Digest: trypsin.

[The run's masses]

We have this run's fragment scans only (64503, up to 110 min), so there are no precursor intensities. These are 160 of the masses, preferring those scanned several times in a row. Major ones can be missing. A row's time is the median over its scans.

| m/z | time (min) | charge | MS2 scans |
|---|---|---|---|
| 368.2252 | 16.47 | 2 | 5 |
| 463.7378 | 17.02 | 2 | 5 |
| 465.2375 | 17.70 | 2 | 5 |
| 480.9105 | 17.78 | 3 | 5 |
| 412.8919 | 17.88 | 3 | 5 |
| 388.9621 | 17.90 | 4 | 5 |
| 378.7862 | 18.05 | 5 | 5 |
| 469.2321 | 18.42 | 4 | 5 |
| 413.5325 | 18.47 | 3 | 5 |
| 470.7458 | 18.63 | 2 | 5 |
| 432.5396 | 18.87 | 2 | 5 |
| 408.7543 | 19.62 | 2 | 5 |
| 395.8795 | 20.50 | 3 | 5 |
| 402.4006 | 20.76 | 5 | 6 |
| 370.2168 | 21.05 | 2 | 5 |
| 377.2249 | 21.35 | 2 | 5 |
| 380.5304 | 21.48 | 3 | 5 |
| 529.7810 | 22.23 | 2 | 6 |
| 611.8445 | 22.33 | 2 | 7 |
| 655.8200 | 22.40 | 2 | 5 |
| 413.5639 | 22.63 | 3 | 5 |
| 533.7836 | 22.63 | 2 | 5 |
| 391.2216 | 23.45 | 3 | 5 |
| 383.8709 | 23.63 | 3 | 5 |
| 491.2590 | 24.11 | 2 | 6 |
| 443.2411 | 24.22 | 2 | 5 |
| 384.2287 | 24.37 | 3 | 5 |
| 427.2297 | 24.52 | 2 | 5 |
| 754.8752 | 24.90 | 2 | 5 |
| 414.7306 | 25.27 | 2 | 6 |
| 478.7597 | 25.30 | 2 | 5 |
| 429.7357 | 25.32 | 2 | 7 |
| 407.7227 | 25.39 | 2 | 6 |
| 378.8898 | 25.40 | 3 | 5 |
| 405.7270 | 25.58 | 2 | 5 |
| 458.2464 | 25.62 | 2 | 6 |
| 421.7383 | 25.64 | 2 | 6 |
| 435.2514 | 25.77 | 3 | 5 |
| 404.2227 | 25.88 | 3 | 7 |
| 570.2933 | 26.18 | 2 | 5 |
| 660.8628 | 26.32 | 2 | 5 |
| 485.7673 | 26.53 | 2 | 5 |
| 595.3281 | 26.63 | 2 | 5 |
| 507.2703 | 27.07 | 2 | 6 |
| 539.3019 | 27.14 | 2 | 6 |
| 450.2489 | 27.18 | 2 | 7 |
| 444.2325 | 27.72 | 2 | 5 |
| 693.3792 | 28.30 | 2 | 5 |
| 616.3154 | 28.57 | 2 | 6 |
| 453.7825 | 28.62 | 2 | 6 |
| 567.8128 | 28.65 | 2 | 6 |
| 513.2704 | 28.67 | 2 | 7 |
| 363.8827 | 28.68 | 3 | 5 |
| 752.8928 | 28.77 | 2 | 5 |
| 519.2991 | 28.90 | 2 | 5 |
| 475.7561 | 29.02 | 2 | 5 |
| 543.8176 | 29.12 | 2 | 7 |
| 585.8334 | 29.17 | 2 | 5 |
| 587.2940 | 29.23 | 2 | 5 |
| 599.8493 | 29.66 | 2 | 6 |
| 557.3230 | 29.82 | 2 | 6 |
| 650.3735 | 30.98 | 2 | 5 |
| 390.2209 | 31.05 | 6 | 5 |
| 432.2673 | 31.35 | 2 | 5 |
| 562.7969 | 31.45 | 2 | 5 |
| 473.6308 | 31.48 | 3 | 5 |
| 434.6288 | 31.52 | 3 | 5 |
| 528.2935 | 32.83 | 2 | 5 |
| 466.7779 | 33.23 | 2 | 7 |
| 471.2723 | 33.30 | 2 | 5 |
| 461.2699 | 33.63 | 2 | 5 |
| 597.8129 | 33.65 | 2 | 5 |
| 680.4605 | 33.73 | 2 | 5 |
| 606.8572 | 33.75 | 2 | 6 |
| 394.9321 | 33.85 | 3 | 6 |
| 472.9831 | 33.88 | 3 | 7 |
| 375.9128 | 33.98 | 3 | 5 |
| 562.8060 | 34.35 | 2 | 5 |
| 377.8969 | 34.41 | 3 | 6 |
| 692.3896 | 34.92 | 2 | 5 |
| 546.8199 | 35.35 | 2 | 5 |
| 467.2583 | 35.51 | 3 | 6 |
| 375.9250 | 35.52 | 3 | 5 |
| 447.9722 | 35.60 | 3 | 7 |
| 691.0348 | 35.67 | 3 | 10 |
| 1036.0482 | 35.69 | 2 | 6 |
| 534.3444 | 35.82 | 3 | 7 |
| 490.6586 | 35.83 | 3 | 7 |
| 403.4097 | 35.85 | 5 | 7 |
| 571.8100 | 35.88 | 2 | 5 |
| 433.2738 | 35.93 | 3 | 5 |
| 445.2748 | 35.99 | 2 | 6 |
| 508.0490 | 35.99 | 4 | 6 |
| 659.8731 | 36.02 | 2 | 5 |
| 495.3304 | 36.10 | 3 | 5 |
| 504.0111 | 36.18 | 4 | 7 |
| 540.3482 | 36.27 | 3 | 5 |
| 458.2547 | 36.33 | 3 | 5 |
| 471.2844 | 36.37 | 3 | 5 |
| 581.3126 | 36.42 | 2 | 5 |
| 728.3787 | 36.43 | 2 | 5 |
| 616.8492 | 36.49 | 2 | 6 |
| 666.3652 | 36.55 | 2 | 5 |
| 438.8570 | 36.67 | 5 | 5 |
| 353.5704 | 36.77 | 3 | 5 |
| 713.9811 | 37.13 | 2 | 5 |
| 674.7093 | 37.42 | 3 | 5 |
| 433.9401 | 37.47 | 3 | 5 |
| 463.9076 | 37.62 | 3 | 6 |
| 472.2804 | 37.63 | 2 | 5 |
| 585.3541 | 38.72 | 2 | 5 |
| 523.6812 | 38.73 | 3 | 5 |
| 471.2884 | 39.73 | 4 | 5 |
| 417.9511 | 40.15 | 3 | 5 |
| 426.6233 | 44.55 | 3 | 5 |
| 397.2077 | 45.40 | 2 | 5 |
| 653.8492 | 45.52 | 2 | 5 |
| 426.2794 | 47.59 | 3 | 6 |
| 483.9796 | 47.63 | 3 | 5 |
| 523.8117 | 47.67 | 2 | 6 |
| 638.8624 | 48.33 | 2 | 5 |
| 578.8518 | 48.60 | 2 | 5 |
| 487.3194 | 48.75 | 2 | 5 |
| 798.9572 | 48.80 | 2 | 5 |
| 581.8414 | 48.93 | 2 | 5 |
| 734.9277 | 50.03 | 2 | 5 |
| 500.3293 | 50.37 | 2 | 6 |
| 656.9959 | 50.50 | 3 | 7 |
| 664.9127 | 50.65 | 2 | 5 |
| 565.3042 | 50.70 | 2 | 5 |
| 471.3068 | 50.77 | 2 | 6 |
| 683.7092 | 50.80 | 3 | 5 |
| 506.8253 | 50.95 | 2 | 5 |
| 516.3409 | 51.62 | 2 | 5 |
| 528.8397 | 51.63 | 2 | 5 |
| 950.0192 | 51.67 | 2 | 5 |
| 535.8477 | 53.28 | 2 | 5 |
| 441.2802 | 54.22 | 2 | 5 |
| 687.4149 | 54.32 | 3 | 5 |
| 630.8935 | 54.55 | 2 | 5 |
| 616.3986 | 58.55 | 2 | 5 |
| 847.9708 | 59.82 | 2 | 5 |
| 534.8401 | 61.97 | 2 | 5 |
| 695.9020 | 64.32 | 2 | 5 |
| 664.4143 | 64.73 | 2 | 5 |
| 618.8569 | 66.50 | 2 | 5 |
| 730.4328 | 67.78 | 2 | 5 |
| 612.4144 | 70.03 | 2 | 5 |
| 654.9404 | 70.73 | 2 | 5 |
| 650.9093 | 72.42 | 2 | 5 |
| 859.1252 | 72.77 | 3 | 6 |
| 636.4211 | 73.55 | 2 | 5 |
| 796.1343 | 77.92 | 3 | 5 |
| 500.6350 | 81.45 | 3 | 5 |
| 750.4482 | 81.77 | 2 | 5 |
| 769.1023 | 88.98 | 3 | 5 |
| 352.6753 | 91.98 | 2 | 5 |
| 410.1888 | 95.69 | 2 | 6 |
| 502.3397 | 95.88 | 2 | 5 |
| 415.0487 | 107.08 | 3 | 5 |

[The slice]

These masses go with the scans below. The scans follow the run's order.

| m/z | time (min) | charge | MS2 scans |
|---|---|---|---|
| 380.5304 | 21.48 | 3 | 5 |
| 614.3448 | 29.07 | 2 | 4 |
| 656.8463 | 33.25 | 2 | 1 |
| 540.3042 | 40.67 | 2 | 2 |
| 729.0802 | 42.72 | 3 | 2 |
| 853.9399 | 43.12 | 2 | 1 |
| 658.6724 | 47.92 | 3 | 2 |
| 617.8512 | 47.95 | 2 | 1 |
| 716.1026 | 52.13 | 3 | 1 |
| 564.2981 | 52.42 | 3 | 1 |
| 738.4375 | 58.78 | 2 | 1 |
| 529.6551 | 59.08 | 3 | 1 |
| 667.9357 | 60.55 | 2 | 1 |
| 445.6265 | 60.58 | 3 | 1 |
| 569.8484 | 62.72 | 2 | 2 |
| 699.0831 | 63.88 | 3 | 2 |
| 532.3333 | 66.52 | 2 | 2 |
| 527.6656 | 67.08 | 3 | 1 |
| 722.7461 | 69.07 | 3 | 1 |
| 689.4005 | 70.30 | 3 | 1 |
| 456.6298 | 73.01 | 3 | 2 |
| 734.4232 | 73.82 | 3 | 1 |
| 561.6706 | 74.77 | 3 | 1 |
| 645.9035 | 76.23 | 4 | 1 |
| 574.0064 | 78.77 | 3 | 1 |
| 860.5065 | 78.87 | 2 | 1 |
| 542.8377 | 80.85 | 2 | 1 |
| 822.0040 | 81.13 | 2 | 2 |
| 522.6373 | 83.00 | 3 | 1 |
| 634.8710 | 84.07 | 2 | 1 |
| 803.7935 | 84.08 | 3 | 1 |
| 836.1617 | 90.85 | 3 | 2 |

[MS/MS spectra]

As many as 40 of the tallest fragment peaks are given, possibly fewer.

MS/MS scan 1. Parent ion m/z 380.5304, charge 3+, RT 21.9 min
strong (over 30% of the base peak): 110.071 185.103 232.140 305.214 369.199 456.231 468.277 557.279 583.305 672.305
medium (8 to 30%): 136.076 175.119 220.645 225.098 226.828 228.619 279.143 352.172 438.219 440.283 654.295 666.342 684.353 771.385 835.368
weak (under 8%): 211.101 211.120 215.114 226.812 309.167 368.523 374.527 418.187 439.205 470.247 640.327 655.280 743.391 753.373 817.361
What it could be:
* [+304.2071]-YDTSHGR [almost certain, 99%]
Fragment matches: 110.071 immonium H | 136.076 immonium Y | 175.119 y1 | 185.103 y3 2+ | 215.114 y2-NH3 | 225.098 int. SH | 228.619 y4 2+ | 232.140 y2 | 279.143 y5 2+ | 305.214 tag ion | 352.172 y3-NH3 | 369.199 y3 | 374.527 parent-H2O 3+ | 438.219 y4-H2O | 439.205 y4-NH3 | 440.283 a1 | 456.231 y4 | 468.277 b1 | 557.279 y5 | 583.305 b2 | 654.295 y6-H2O | 655.280 y6-NH3 | 666.342 b3-H2O | 672.305 y6 | 684.353 b3 | 743.391 a4 | 753.373 b4-H2O | 771.385 b4

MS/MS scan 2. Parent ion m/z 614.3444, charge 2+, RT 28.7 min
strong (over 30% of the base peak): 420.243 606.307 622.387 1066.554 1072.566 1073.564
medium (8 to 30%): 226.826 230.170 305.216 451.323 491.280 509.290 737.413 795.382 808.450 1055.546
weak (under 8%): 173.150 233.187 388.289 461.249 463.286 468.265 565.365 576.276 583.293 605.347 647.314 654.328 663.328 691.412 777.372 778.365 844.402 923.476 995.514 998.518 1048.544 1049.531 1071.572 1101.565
What it could be:
* [+304.2071]-DEGGGGK[+304.2071] [highly likely, 90%]
Fragment matches: 305.216 tag ion | 420.243 b1 | 451.323 y1 | 565.365 y3 | 605.347 parent-H2O 2+ | 606.307 b3 | 622.387 y4 | 663.328 b4 | 777.372 b6 | 808.450 y6

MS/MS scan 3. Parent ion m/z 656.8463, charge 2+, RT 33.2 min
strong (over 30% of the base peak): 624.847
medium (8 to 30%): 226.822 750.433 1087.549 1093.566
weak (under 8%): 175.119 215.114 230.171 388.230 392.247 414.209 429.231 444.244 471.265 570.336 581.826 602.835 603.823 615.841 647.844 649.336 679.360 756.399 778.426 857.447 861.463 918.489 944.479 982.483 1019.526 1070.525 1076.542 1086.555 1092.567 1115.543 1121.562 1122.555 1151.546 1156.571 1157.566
What it could be:
* [+304.2071]-STGEVM[+15.9949]GVGR [highly likely, 90%]
Fragment matches: 175.119 y1 | 215.114 y2-NH3 | 388.230 y4 | 392.247 b1 | 471.265 y5-CH4SO | 570.336 y6-CH4SO | 624.847 parent-CH4SO 2+ | 647.844 parent-H2O 2+ | 679.360 b4 | 750.433 a5 | 756.399 y8-CH4SO | 778.426 b5 | 857.447 y9-CH4SO | 861.463 b6-CH4SO | 918.489 b7-CH4SO | 982.483 b7

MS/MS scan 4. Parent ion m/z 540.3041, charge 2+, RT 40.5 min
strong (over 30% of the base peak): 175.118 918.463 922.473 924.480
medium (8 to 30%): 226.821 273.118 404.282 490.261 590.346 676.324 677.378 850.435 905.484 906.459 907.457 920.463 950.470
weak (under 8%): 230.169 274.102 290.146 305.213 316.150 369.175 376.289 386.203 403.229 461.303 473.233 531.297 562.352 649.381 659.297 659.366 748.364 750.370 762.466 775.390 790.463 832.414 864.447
What it could be:
* [+304.2071]-VGESLDR [almost certain, 99%]
Fragment matches: 175.118 y1 | 273.118 y2-NH3 | 274.102 int. GES | 290.146 y2 | 305.213 tag ion | 316.150 int. SLD | 376.289 a1 | 386.203 y3-NH3 | 403.229 y3 | 404.282 b1 | 461.303 b2 | 473.233 y4-NH3 | 490.261 y4 | 531.297 parent-H2O 2+ | 562.352 a3 | 590.346 b3 | 649.381 a4 | 659.297 y6-NH3 | 659.366 b4-H2O | 676.324 y6 | 677.378 b4 | 762.466 a5 | 790.463 b5 | 905.484 b6

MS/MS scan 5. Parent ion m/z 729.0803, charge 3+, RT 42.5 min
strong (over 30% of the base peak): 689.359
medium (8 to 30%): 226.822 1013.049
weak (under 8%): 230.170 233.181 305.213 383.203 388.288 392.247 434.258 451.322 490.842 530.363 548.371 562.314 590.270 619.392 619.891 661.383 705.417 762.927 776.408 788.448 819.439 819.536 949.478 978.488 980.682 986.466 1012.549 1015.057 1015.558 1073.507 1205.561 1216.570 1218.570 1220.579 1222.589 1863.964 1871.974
What it could be:
* [+304.2071]-EQVN[+0.9840]GDAADK[+304.2071]PK[+304.2071] [almost certain, 99%]
Fragment matches: 305.213 tag ion | 434.258 b1 | 451.322 y1 | 490.842 y3 2+ | 530.363 y2-H2O | 548.371 y2 | 562.314 b2 | 619.392 y6 2+ | 619.891 y6 2+ iso1 | 661.383 b3 | 705.417 y8 2+ | 762.927 y9 2+ | 776.408 b4 | 819.439 b10 2+ | 980.682 y3 | 1073.507 b8-NH3 | 1205.561 b9

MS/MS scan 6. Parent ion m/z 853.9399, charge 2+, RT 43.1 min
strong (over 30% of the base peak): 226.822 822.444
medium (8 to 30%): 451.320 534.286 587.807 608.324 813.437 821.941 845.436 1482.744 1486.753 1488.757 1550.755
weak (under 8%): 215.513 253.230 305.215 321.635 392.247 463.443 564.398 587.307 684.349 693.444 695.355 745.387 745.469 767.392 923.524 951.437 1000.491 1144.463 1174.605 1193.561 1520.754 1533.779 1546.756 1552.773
What it could be:
* [+304.2071]-STDSM[+15.9949]GDELK[+304.2071] [highly likely, 90%]
Fragment matches: 305.215 tag ion | 392.247 b1 | 451.320 y1 | 564.398 y2 | 608.324 b3 | 693.444 y3 | 695.355 b4 | 821.941 parent-CH4SO 2+ | 845.436 parent-NH3 2+

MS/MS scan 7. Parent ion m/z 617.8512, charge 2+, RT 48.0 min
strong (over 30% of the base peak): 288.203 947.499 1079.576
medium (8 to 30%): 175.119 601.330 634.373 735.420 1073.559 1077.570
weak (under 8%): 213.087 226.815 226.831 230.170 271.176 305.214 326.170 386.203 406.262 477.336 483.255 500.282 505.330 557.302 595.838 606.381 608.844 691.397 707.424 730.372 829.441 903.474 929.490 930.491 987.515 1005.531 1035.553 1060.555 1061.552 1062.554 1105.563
What it could be:
* [+304.2071]-TVETPDLR [almost certain, 99%]
Fragment matches: 175.119 y1 | 213.087 int. PD | 271.176 y2-NH3 | 288.203 y2 | 305.214 tag ion | 326.170 int. PDL | 386.203 y3-NH3 | 406.262 b1 | 477.336 a2 | 483.255 y4-NH3 | 500.282 y4 | 505.330 b2 | 601.330 y5 | 606.381 a3 | 608.844 parent-H2O 2+ | 634.373 b3 | 707.424 a4 | 730.372 y6 | 735.420 b4 | 829.441 y7 | 929.490 b6-H2O | 930.491 b6-H2O iso1 | 947.499 b6

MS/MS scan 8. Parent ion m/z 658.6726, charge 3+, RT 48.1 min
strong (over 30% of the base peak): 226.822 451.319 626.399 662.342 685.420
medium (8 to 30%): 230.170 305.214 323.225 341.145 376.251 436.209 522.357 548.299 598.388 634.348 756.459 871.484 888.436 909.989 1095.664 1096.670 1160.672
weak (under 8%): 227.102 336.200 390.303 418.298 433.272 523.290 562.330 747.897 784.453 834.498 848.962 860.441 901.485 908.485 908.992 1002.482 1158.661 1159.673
What it could be:
* [+304.2071]-AGDNPENTN[+0.9840]ASFK[+304.2071] [almost certain, 99%]
Fragment matches: 227.102 int. PE | 305.214 tag ion | 341.145 int. NPE | 376.251 b1 | 433.272 b2 | 451.319 y1 | 548.299 b3 | 598.388 y2 | 634.348 a4 | 662.342 b4 | 685.420 y3 | 756.459 y4 | 860.441 a6 | 871.484 y5 | 888.436 b6 | 1002.482 b7

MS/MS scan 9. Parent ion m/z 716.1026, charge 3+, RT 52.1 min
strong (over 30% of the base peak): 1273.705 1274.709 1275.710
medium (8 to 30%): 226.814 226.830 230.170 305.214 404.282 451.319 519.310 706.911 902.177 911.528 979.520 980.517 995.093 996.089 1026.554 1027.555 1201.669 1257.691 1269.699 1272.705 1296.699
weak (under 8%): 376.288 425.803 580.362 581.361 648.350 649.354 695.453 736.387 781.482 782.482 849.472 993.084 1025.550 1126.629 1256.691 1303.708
What it could be:
* [+304.2071]-K[+304.2071]LPQAVQNQGVTVR [about even, 60%]
Fragment matches: 305.214 tag ion | 425.803 b2 2+ | 1296.699 y12

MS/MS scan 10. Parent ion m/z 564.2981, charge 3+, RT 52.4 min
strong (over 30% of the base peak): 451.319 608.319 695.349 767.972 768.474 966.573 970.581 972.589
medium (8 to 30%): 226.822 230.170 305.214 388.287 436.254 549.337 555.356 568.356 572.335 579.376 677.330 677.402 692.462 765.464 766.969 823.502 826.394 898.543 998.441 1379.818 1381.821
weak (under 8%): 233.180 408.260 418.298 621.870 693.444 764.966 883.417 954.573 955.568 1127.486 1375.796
Compared with scan 6, this peptide measures about 15.99 Da lighter. The peaks in common include that scan's b3, b4, y1 and y3.
What it could be:
* [+304.2071]-STDSMGDELK[+304.2071] [almost certain, 99%]
Fragment matches: 305.214 tag ion | 451.319 y1 | 608.319 b3 | 693.444 y3 | 695.349 b4 | 826.394 b5 | 883.417 b6 | 998.441 b7 | 1127.486 b8

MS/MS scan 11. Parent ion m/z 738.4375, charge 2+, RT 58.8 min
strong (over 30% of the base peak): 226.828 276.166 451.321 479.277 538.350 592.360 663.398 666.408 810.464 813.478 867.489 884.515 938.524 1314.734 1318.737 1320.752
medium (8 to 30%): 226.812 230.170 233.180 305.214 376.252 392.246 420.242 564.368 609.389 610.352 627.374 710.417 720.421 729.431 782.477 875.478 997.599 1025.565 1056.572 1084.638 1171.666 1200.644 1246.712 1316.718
What it could be:
* [+304.2071]-SSLAFGASK[+304.2071] [almost certain, 99%]
Fragment matches: 305.214 tag ion | 392.246 b1 | 451.321 y1 | 479.277 b2 | 538.350 y2 | 564.368 a3 | 592.360 b3 | 609.389 y3 | 663.398 b4 | 666.408 y4 | 729.431 parent-H2O 2+ | 782.477 a5 | 810.464 b5 | 813.478 y5 | 867.489 b6 | 884.515 y6 | 938.524 b7 | 997.599 y7 | 1025.565 b8 | 1084.638 y8

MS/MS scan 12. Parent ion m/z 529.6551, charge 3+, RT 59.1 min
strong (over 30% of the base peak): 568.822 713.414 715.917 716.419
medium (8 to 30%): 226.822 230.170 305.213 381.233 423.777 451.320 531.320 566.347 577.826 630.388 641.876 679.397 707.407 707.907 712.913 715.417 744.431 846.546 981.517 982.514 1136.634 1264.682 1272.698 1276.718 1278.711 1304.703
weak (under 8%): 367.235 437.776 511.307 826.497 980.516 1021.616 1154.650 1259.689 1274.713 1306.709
What it could be:
* [+304.2071]-RSVNIFDK[+304.2071] [almost certain, 98%]
Fragment matches: 305.213 tag ion | 381.233 b4 2+ | 437.776 b5 2+ | 451.320 y1 | 511.307 b6 2+ | 531.320 b2-NH3 | 566.347 y2 | 568.822 b7 2+ | 630.388 b3-NH3 | 713.414 y3 | 744.431 b4-NH3 | 826.497 y4 | 1021.616 b6 | 1136.634 b7

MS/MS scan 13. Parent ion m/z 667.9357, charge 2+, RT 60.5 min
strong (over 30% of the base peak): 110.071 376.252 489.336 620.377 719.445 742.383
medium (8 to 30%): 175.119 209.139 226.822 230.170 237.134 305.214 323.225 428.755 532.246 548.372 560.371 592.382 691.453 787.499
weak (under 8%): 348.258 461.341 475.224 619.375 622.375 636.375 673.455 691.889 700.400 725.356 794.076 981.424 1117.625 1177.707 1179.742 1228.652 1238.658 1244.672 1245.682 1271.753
What it could be:
* [+304.2071]-ALALNPK[+304.2071] [highly likely, 95%]
Fragment matches: 305.214 tag ion | 348.258 a1 | 376.252 b1 | 461.341 a2 | 489.336 b2 | 548.372 y2 | 560.371 b3 | 673.455 b4 | 787.499 b5

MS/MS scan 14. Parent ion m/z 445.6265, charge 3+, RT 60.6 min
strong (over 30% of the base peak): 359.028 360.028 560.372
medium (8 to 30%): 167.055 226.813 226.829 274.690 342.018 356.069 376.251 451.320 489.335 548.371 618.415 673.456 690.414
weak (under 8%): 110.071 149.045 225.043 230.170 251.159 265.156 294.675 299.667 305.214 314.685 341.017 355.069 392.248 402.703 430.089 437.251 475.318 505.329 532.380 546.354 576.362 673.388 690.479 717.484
The same neutral mass as scan 13, at another charge and at about the same time. The peaks in common include that scan's b1, b2, b3, b4 and y2.
What it could be:
* [+304.2071]-ALALNPK[+304.2071] [almost certain, 98%]
Fragment matches: 274.690 y2 2+ | 305.214 tag ion | 376.251 b1 | 451.320 y1 | 489.335 b2 | 532.380 a3 | 548.371 y2 | 560.372 b3 | 673.456 b4

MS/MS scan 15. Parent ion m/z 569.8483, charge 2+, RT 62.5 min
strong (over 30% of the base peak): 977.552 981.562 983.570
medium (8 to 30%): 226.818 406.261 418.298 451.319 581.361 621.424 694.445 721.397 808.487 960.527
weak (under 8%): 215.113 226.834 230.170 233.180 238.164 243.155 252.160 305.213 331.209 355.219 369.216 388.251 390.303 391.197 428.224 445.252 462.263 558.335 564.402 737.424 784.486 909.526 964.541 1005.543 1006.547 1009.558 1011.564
What it could be:
* [+304.2071]-IYLNVGR [almost certain, 99%]
Fragment matches: 215.113 y2-NH3 | 305.213 tag ion | 331.209 y3 | 390.303 a1 | 391.197 int. YLN | 418.298 b1 | 428.224 y4-NH3 | 445.252 y4 | 558.335 y5 | 581.361 b2 | 694.445 b3 | 721.397 y6 | 808.487 b4

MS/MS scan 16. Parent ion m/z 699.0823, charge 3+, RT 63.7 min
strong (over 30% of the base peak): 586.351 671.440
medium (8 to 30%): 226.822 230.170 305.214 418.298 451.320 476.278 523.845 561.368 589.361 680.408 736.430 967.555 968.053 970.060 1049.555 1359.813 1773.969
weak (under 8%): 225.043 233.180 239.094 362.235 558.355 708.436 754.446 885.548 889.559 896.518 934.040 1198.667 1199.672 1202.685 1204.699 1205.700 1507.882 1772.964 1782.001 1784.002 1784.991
What it could be:
* [+304.2071]-GNIFPTDYK[+304.2071]K[+304.2071] [almost certain, 99%]
Fragment matches: 305.214 tag ion | 362.235 b1 | 451.320 y1 | 476.278 b2 | 523.845 y3 2+ | 561.368 a3 | 589.361 b3 | 680.408 y6 2+ | 708.436 a4 | 736.430 b4 | 1049.555 b7 | 1359.813 y6

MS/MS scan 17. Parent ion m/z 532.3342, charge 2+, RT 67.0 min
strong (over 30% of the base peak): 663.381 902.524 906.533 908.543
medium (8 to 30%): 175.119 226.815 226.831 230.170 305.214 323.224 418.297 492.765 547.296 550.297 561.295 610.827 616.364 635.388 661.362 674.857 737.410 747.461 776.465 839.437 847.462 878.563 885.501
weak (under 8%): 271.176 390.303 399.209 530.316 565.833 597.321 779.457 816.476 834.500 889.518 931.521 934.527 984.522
What it could be:
* [+304.2071]-GMGLIIR [about even, 60%]
Fragment matches: 175.119 y1 | 271.176 y2-NH3 | 305.214 tag ion | 550.297 b3 | 635.388 a4 | 663.381 b4 | 776.465 b5

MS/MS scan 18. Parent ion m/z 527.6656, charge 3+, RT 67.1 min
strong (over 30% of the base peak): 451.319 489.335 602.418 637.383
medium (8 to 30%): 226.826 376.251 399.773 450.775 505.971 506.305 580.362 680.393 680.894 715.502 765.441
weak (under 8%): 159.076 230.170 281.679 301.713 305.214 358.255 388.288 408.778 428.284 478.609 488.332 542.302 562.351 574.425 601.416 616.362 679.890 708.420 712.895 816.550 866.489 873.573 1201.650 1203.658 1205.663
What it could be:
* [+304.2071]-ALIITGAGEK[+304.2071] [almost certain, 99%]
Fragment matches: 159.076 int. TG | 281.679 y2-H2O 2+ | 305.214 tag ion | 376.251 b1 | 451.319 y1 | 489.335 b2 | 562.351 y2-H2O | 574.425 a3 | 580.362 y2 | 602.418 b3 | 637.383 y3 | 708.420 y4 | 715.502 b4 | 765.441 y5 | 816.550 b5 | 866.489 y6 | 873.573 b6

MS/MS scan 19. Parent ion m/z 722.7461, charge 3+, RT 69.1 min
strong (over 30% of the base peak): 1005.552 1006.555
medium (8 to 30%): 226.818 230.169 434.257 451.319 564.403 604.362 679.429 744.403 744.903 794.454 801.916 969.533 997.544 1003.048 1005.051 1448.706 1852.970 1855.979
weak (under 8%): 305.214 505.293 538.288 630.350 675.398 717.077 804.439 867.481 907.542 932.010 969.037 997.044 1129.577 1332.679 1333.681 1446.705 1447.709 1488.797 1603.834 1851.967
What it could be:
* [+304.2071]-EAVAERDAIIDDLK[+304.2071] [almost certain, 99%]
Fragment matches: 305.214 tag ion | 434.257 b1 | 451.319 y1 | 505.293 b2 | 538.288 b7 2+ | 564.403 y2 | 604.362 b3 | 630.350 b9 2+ | 675.398 b4 | 679.429 y3 | 717.077 parent-NH3 3+ | 744.403 b11 2+ | 744.903 b11 2+ iso1 | 794.454 y4 | 801.916 b12 2+ | 804.439 b5 | 907.542 y5 | 1129.577 b8-NH3

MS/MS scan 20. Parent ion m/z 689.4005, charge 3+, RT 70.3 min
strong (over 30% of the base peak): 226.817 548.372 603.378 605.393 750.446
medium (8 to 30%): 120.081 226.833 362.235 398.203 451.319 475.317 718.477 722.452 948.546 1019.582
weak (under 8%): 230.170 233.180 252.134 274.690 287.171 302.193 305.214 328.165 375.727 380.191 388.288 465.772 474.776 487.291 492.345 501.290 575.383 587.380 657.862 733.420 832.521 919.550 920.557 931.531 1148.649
What it could be:
* [+304.2071]-GLQFPTAQSNLGPK[+304.2071] [almost certain, 99%]
Fragment matches: 120.081 immonium F | 274.690 y2 2+ | 305.214 tag ion | 362.235 b1 | 398.203 int. PTAQ | 451.319 y1 | 475.317 b2 | 548.372 y2 | 575.383 a3 | 587.380 y3-H2O | 603.378 b3 | 605.393 y3 | 718.477 y4 | 722.452 a4 | 733.420 b4-NH3 | 750.446 b4 | 832.521 y5 | 919.550 y6 | 920.557 a6 | 948.546 b6 | 1019.582 b7

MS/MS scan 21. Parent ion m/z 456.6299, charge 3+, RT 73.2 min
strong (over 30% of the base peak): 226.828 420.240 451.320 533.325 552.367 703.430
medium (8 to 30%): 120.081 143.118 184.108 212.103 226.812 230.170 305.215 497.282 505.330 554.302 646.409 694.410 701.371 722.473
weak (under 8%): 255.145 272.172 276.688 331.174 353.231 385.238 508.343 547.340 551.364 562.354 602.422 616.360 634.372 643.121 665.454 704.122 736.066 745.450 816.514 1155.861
What it could be:
* [+304.2071]-DLLGITK[+304.2071] [almost certain, 98%]
Fragment matches: 276.688 y2 2+ | 305.215 tag ion | 420.240 b1 | 451.320 y1 | 505.330 a2 | 533.325 b2 | 552.367 y2 | 646.409 b3 | 665.454 y3 | 703.430 b4 | 722.473 y4 | 816.514 b5

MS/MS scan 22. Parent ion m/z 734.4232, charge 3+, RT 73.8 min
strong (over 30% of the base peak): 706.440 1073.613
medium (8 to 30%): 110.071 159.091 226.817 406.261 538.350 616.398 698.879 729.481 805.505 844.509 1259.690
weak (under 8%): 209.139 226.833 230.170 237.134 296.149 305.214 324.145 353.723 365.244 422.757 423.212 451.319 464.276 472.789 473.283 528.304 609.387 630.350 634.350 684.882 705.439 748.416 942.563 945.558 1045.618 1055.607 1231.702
What it could be:
* [+304.2071]-TPLLDTQWHVPASK[+304.2071] [almost certain, 99%]
Fragment matches: 110.071 immonium H | 159.091 immonium W | 209.139 int. HV-CO | 237.134 int. HV | 296.149 int. WH-CO | 305.214 tag ion | 324.145 int. WH | 353.723 y4 2+ | 406.261 b1 | 423.212 int. WHV | 451.319 y1 | 538.350 y2 | 609.387 y3 | 616.398 b3 | 698.879 b9 2+ | 706.440 y4 | 729.481 b4 | 748.416 b10 2+ | 805.505 y5 | 844.509 b5 | 942.563 y6 | 945.558 b6 | 1045.618 a7 | 1055.607 b7-H2O | 1073.613 b7 | 1231.702 a8 | 1259.690 b8

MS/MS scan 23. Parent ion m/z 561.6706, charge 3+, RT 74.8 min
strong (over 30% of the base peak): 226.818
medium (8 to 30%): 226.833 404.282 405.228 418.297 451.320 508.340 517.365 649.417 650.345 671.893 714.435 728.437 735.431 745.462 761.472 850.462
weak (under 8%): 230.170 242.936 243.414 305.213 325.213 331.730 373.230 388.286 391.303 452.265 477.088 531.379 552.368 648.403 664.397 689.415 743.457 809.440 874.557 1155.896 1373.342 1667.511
What it could be:
* [+304.2071]-LLTELPGM[+15.9949]GK[+304.2071] [almost certain, 99%]
Fragment matches: 305.213 tag ion | 373.230 y5-CH4SO 2+ | 405.228 y5 2+ | 418.297 b1 | 451.320 y1 | 508.340 y2 | 531.379 b2 | 648.403 y4-CH4SO | 743.457 b4-H2O | 761.472 b4 | 874.557 b5

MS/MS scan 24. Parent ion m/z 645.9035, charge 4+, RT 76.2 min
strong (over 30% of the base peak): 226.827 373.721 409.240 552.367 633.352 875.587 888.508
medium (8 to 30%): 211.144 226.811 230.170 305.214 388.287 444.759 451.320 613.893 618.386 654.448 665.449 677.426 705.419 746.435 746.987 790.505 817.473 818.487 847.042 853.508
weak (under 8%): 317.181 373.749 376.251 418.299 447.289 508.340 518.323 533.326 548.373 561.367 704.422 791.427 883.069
What it could be:
* [+304.2071]-AAADLAAISGQK[+304.2071]PLITK[+304.2071] [almost certain, 99%]
Fragment matches: 211.144 int. PL | 305.214 tag ion | 376.251 b1 | 447.289 b2 | 451.320 y1 | 518.323 b3 | 552.367 y2 | 561.367 int. QK[+304.2071] | 618.386 int. GQK[+304.2071] | 633.352 b4 | 654.448 y6 2+ | 665.449 y3 | 705.419 int. SGQK[+304.2071] | 746.435 b5 | 746.987 y8 2+ | 790.505 y9 2+ | 817.473 b6 | 847.042 y10 2+ | 853.508 b12 2+ | 875.587 y5 | 888.508 b7

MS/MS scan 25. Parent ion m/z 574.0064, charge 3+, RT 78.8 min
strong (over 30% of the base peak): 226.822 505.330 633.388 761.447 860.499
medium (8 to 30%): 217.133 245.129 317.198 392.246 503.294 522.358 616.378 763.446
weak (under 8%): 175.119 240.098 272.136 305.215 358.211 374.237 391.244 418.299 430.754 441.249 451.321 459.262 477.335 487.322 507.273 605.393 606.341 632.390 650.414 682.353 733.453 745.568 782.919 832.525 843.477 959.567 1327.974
What it could be:
* [+304.2071]-SIQQVPFITLNR [almost certain, 99%]
Fragment matches: 175.119 y1 | 217.133 int. PF-CO | 245.129 int. PF | 272.136 y2-NH3 | 305.215 tag ion | 358.211 int. PFI | 392.246 b1 | 430.754 y7 2+ | 459.262 int. PFIT | 477.335 a2 | 487.322 b2-H2O | 503.294 y4 | 505.330 b2 | 605.393 a3 | 616.378 y5 | 633.388 b3 | 733.453 a4 | 761.447 b4 | 763.446 y6 | 860.499 y7 | 959.567 y8

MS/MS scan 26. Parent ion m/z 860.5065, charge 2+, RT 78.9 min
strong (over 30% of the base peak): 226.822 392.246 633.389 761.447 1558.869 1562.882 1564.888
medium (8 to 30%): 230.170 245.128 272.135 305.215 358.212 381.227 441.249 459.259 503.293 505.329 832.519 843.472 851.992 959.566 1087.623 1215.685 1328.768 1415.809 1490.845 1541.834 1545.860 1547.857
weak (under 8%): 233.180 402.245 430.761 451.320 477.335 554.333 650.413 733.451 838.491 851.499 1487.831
The same neutral mass as scan 25, at another charge and at about the same time. Shared peaks include that scan's b1, b2, b3, b4, y4 and y8.
What it could be:
* [+304.2071]-SIQQVPFITLNR [almost certain, 99%]
Fragment matches: 272.135 y2-NH3 | 305.215 tag ion | 358.212 int. PFI | 392.246 b1 | 402.245 y3 | 459.259 int. PFIT | 477.335 a2 | 503.293 y4 | 505.329 b2 | 633.389 b3 | 733.451 a4 | 761.447 b4 | 843.472 y7-NH3 | 851.499 parent-H2O 2+ | 851.992 parent-NH3 2+ | 959.566 y8 | 1087.623 y9 | 1215.685 y10 | 1328.768 y11

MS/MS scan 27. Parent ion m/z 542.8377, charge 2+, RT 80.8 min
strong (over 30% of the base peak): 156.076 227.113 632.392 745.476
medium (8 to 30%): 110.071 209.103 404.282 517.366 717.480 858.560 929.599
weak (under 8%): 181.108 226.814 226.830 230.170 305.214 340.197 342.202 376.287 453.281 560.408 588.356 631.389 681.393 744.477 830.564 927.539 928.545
What it could be:
* [+304.2071]-VLDLIAH [almost certain, 99%]
Fragment matches: 110.071 immonium H | 156.076 y1 | 209.103 y2-H2O | 227.113 y2 | 305.214 tag ion | 340.197 y3 | 342.202 int. LDL | 376.287 a1 | 404.282 b1 | 453.281 y4 | 517.366 b2 | 632.392 b3 | 681.393 y6 | 717.480 a4 | 745.476 b4 | 830.564 a5 | 858.560 b5 | 929.599 b6

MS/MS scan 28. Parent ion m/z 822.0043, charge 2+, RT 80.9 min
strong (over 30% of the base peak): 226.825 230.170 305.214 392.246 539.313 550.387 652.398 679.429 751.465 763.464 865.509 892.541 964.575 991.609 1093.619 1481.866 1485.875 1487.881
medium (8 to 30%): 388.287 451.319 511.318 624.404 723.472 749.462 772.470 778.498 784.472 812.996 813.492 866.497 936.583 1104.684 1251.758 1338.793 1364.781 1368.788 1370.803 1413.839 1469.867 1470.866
What it could be:
* [+304.2071]-SFLVNVEK[+304.2071]V [almost certain, 99%]
Fragment matches: 305.214 tag ion | 392.246 b1 | 511.318 a2 | 539.313 b2 | 550.387 y2 | 624.404 a3 | 652.398 b3 | 679.429 y3 | 723.472 a4 | 751.465 b4 | 763.464 b8 2+ | 778.498 y4 | 812.996 parent-H2O 2+ | 813.492 parent-NH3 2+ | 865.509 b5 | 892.541 y5 | 936.583 a6 | 964.575 b6 | 991.609 y6 | 1093.619 b7 | 1104.684 y7 | 1251.758 y8

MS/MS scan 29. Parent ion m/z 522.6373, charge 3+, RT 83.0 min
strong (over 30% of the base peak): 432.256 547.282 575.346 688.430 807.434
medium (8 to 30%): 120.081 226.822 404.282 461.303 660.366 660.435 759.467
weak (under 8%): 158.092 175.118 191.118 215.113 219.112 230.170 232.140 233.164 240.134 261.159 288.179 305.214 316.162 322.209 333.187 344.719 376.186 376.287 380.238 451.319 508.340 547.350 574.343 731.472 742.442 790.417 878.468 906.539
What it could be:
* [+304.2071]-VGNLAFLDVTGR [almost certain, 99%]
Fragment matches: 120.081 immonium F | 158.092 y1-NH3 | 175.118 y1 | 191.118 int. AF-CO | 215.113 y2-NH3 | 219.112 int. AF | 232.140 y2 | 233.164 int. FL-CO | 261.159 int. FL | 305.214 tag ion | 316.162 y3-NH3 | 333.187 y3 | 376.186 int. FLD | 376.287 a1 | 404.282 b1 | 432.256 y4 | 461.303 b2 | 547.282 y5 | 547.350 a3 | 575.346 b3 | 660.366 y6 | 660.435 a4 | 688.430 b4 | 731.472 a5 | 742.442 b5-NH3 | 759.467 b5 | 807.434 y7 | 878.468 y8 | 906.539 b6

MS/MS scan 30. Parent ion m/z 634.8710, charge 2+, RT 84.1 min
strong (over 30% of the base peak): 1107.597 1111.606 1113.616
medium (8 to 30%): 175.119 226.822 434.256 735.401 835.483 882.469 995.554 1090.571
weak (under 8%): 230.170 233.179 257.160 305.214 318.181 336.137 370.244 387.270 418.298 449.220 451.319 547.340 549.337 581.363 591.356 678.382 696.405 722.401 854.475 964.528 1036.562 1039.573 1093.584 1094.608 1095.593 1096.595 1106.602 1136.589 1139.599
What it could be:
* [+304.2071]-EIMGFLVR [almost certain, 99%]
Fragment matches: 175.119 y1 | 257.160 y2-NH3 | 305.214 tag ion | 318.181 int. GFL | 336.137 int. MGF | 370.244 y3-NH3 | 387.270 y3 | 434.256 b1 | 449.220 int. IMGF | 547.340 b2 | 591.356 y5 | 678.382 b3 | 722.401 y6 | 735.401 b4 | 835.483 y7 | 854.475 a5 | 882.469 b5 | 995.554 b6

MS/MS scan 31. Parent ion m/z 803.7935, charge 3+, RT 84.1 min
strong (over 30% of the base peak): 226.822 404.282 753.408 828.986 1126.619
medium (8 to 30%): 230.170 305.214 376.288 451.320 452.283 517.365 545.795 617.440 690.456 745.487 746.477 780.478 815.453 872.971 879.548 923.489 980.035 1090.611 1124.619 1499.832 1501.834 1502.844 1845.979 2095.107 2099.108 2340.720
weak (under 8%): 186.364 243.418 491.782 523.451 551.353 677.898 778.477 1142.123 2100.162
What it could be:
* [+304.2071]-FVSDTRPYFLVSEIK[+304.2071] [almost certain, 99%]
Fragment matches: 305.214 tag ion | 451.320 y1 | 452.283 b1 | 545.795 b7-NH3 2+ | 551.353 b2 | 753.408 b4 | 780.478 y4 | 815.453 b11 2+ | 828.986 y11 2+ | 879.548 y5 | 923.489 b13 2+ | 980.035 b14 2+ | 1845.979 b13

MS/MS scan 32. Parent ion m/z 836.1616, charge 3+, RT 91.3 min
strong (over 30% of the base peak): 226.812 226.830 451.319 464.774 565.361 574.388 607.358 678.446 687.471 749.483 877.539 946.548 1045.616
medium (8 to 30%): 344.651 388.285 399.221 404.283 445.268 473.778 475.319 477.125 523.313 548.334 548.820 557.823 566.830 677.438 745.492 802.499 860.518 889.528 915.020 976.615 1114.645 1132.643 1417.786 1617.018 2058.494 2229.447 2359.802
What it could be:
* [+304.2071]-VAVLDSGVSVGELVQALNK[+304.2071] [almost certain, 99%]
Fragment matches: 399.221 int. AVLD | 404.283 b1 | 451.319 y1 | 475.319 b2 | 548.334 y2-NH3 | 565.361 y2 | 574.388 b3 | 678.446 y3 | 687.471 b4 | 749.483 y4 | 802.499 b5 | 860.518 y5-NH3 | 877.539 y5 | 889.528 b6 | 946.548 b7 | 976.615 y6 | 1045.616 b8 | 1114.645 b9-H2O | 1132.643 b9 | 1417.786 b12

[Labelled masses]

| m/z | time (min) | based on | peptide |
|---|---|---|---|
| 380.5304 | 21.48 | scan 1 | [+304.2071]-YDTSHGR |
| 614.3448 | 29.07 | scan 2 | [+304.2071]-DEGGGGK[+304.2071] |
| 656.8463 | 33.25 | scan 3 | [+304.2071]-STGEVM[+15.9949]GVGR |
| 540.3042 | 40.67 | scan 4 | [+304.2071]-VGESLDR |
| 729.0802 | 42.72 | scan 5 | [+304.2071]-EQVN[+0.9840]GDAADK[+304.2071]PK[+304.2071] |
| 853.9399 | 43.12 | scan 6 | [+304.2071]-STDSM[+15.9949]GDELK[+304.2071] |
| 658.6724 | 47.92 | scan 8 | [+304.2071]-AGDNPENTN[+0.9840]ASFK[+304.2071] |
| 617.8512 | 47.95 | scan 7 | [+304.2071]-TVETPDLR |
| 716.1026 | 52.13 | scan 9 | [+304.2071]-K[+304.2071]LPQAVQNQGVTVR (uncertain) |
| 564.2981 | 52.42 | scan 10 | [+304.2071]-STDSMGDELK[+304.2071] |
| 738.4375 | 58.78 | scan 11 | [+304.2071]-SSLAFGASK[+304.2071] |
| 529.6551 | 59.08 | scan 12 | [+304.2071]-RSVNIFDK[+304.2071] |
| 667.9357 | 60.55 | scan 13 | [+304.2071]-ALALNPK[+304.2071] |
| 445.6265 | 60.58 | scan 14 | [+304.2071]-ALALNPK[+304.2071] |
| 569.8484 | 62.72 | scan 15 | [+304.2071]-IYLNVGR |
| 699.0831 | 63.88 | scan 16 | [+304.2071]-GNIFPTDYK[+304.2071]K[+304.2071] |
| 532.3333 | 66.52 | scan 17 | [+304.2071]-GMGLIIR (uncertain) |
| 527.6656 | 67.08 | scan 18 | [+304.2071]-ALIITGAGEK[+304.2071] |
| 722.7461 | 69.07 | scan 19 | [+304.2071]-EAVAERDAIIDDLK[+304.2071] |
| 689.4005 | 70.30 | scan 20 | [+304.2071]-GLQFPTAQSNLGPK[+304.2071] |
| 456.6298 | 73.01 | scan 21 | [+304.2071]-DLLGITK[+304.2071] |
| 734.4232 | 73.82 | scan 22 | [+304.2071]-TPLLDTQWHVPASK[+304.2071] |
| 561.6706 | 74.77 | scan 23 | [+304.2071]-LLTELPGM[+15.9949]GK[+304.2071] |
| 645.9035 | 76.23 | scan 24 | [+304.2071]-AAADLAAISGQK[+304.2071]PLITK[+304.2071] |
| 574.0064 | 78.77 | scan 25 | [+304.2071]-SIQQVPFITLNR |
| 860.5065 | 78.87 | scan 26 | [+304.2071]-SIQQVPFITLNR |
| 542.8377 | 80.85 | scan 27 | [+304.2071]-VLDLIAH |
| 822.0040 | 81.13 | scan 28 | [+304.2071]-SFLVNVEK[+304.2071]V |
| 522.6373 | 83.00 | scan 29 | [+304.2071]-VGNLAFLDVTGR |
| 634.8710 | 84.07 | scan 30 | [+304.2071]-EIMGFLVR |
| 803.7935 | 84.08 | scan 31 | [+304.2071]-FVSDTRPYFLVSEIK[+304.2071] |
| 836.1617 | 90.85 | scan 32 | [+304.2071]-VAVLDSGVSVGELVQALNK[+304.2071] |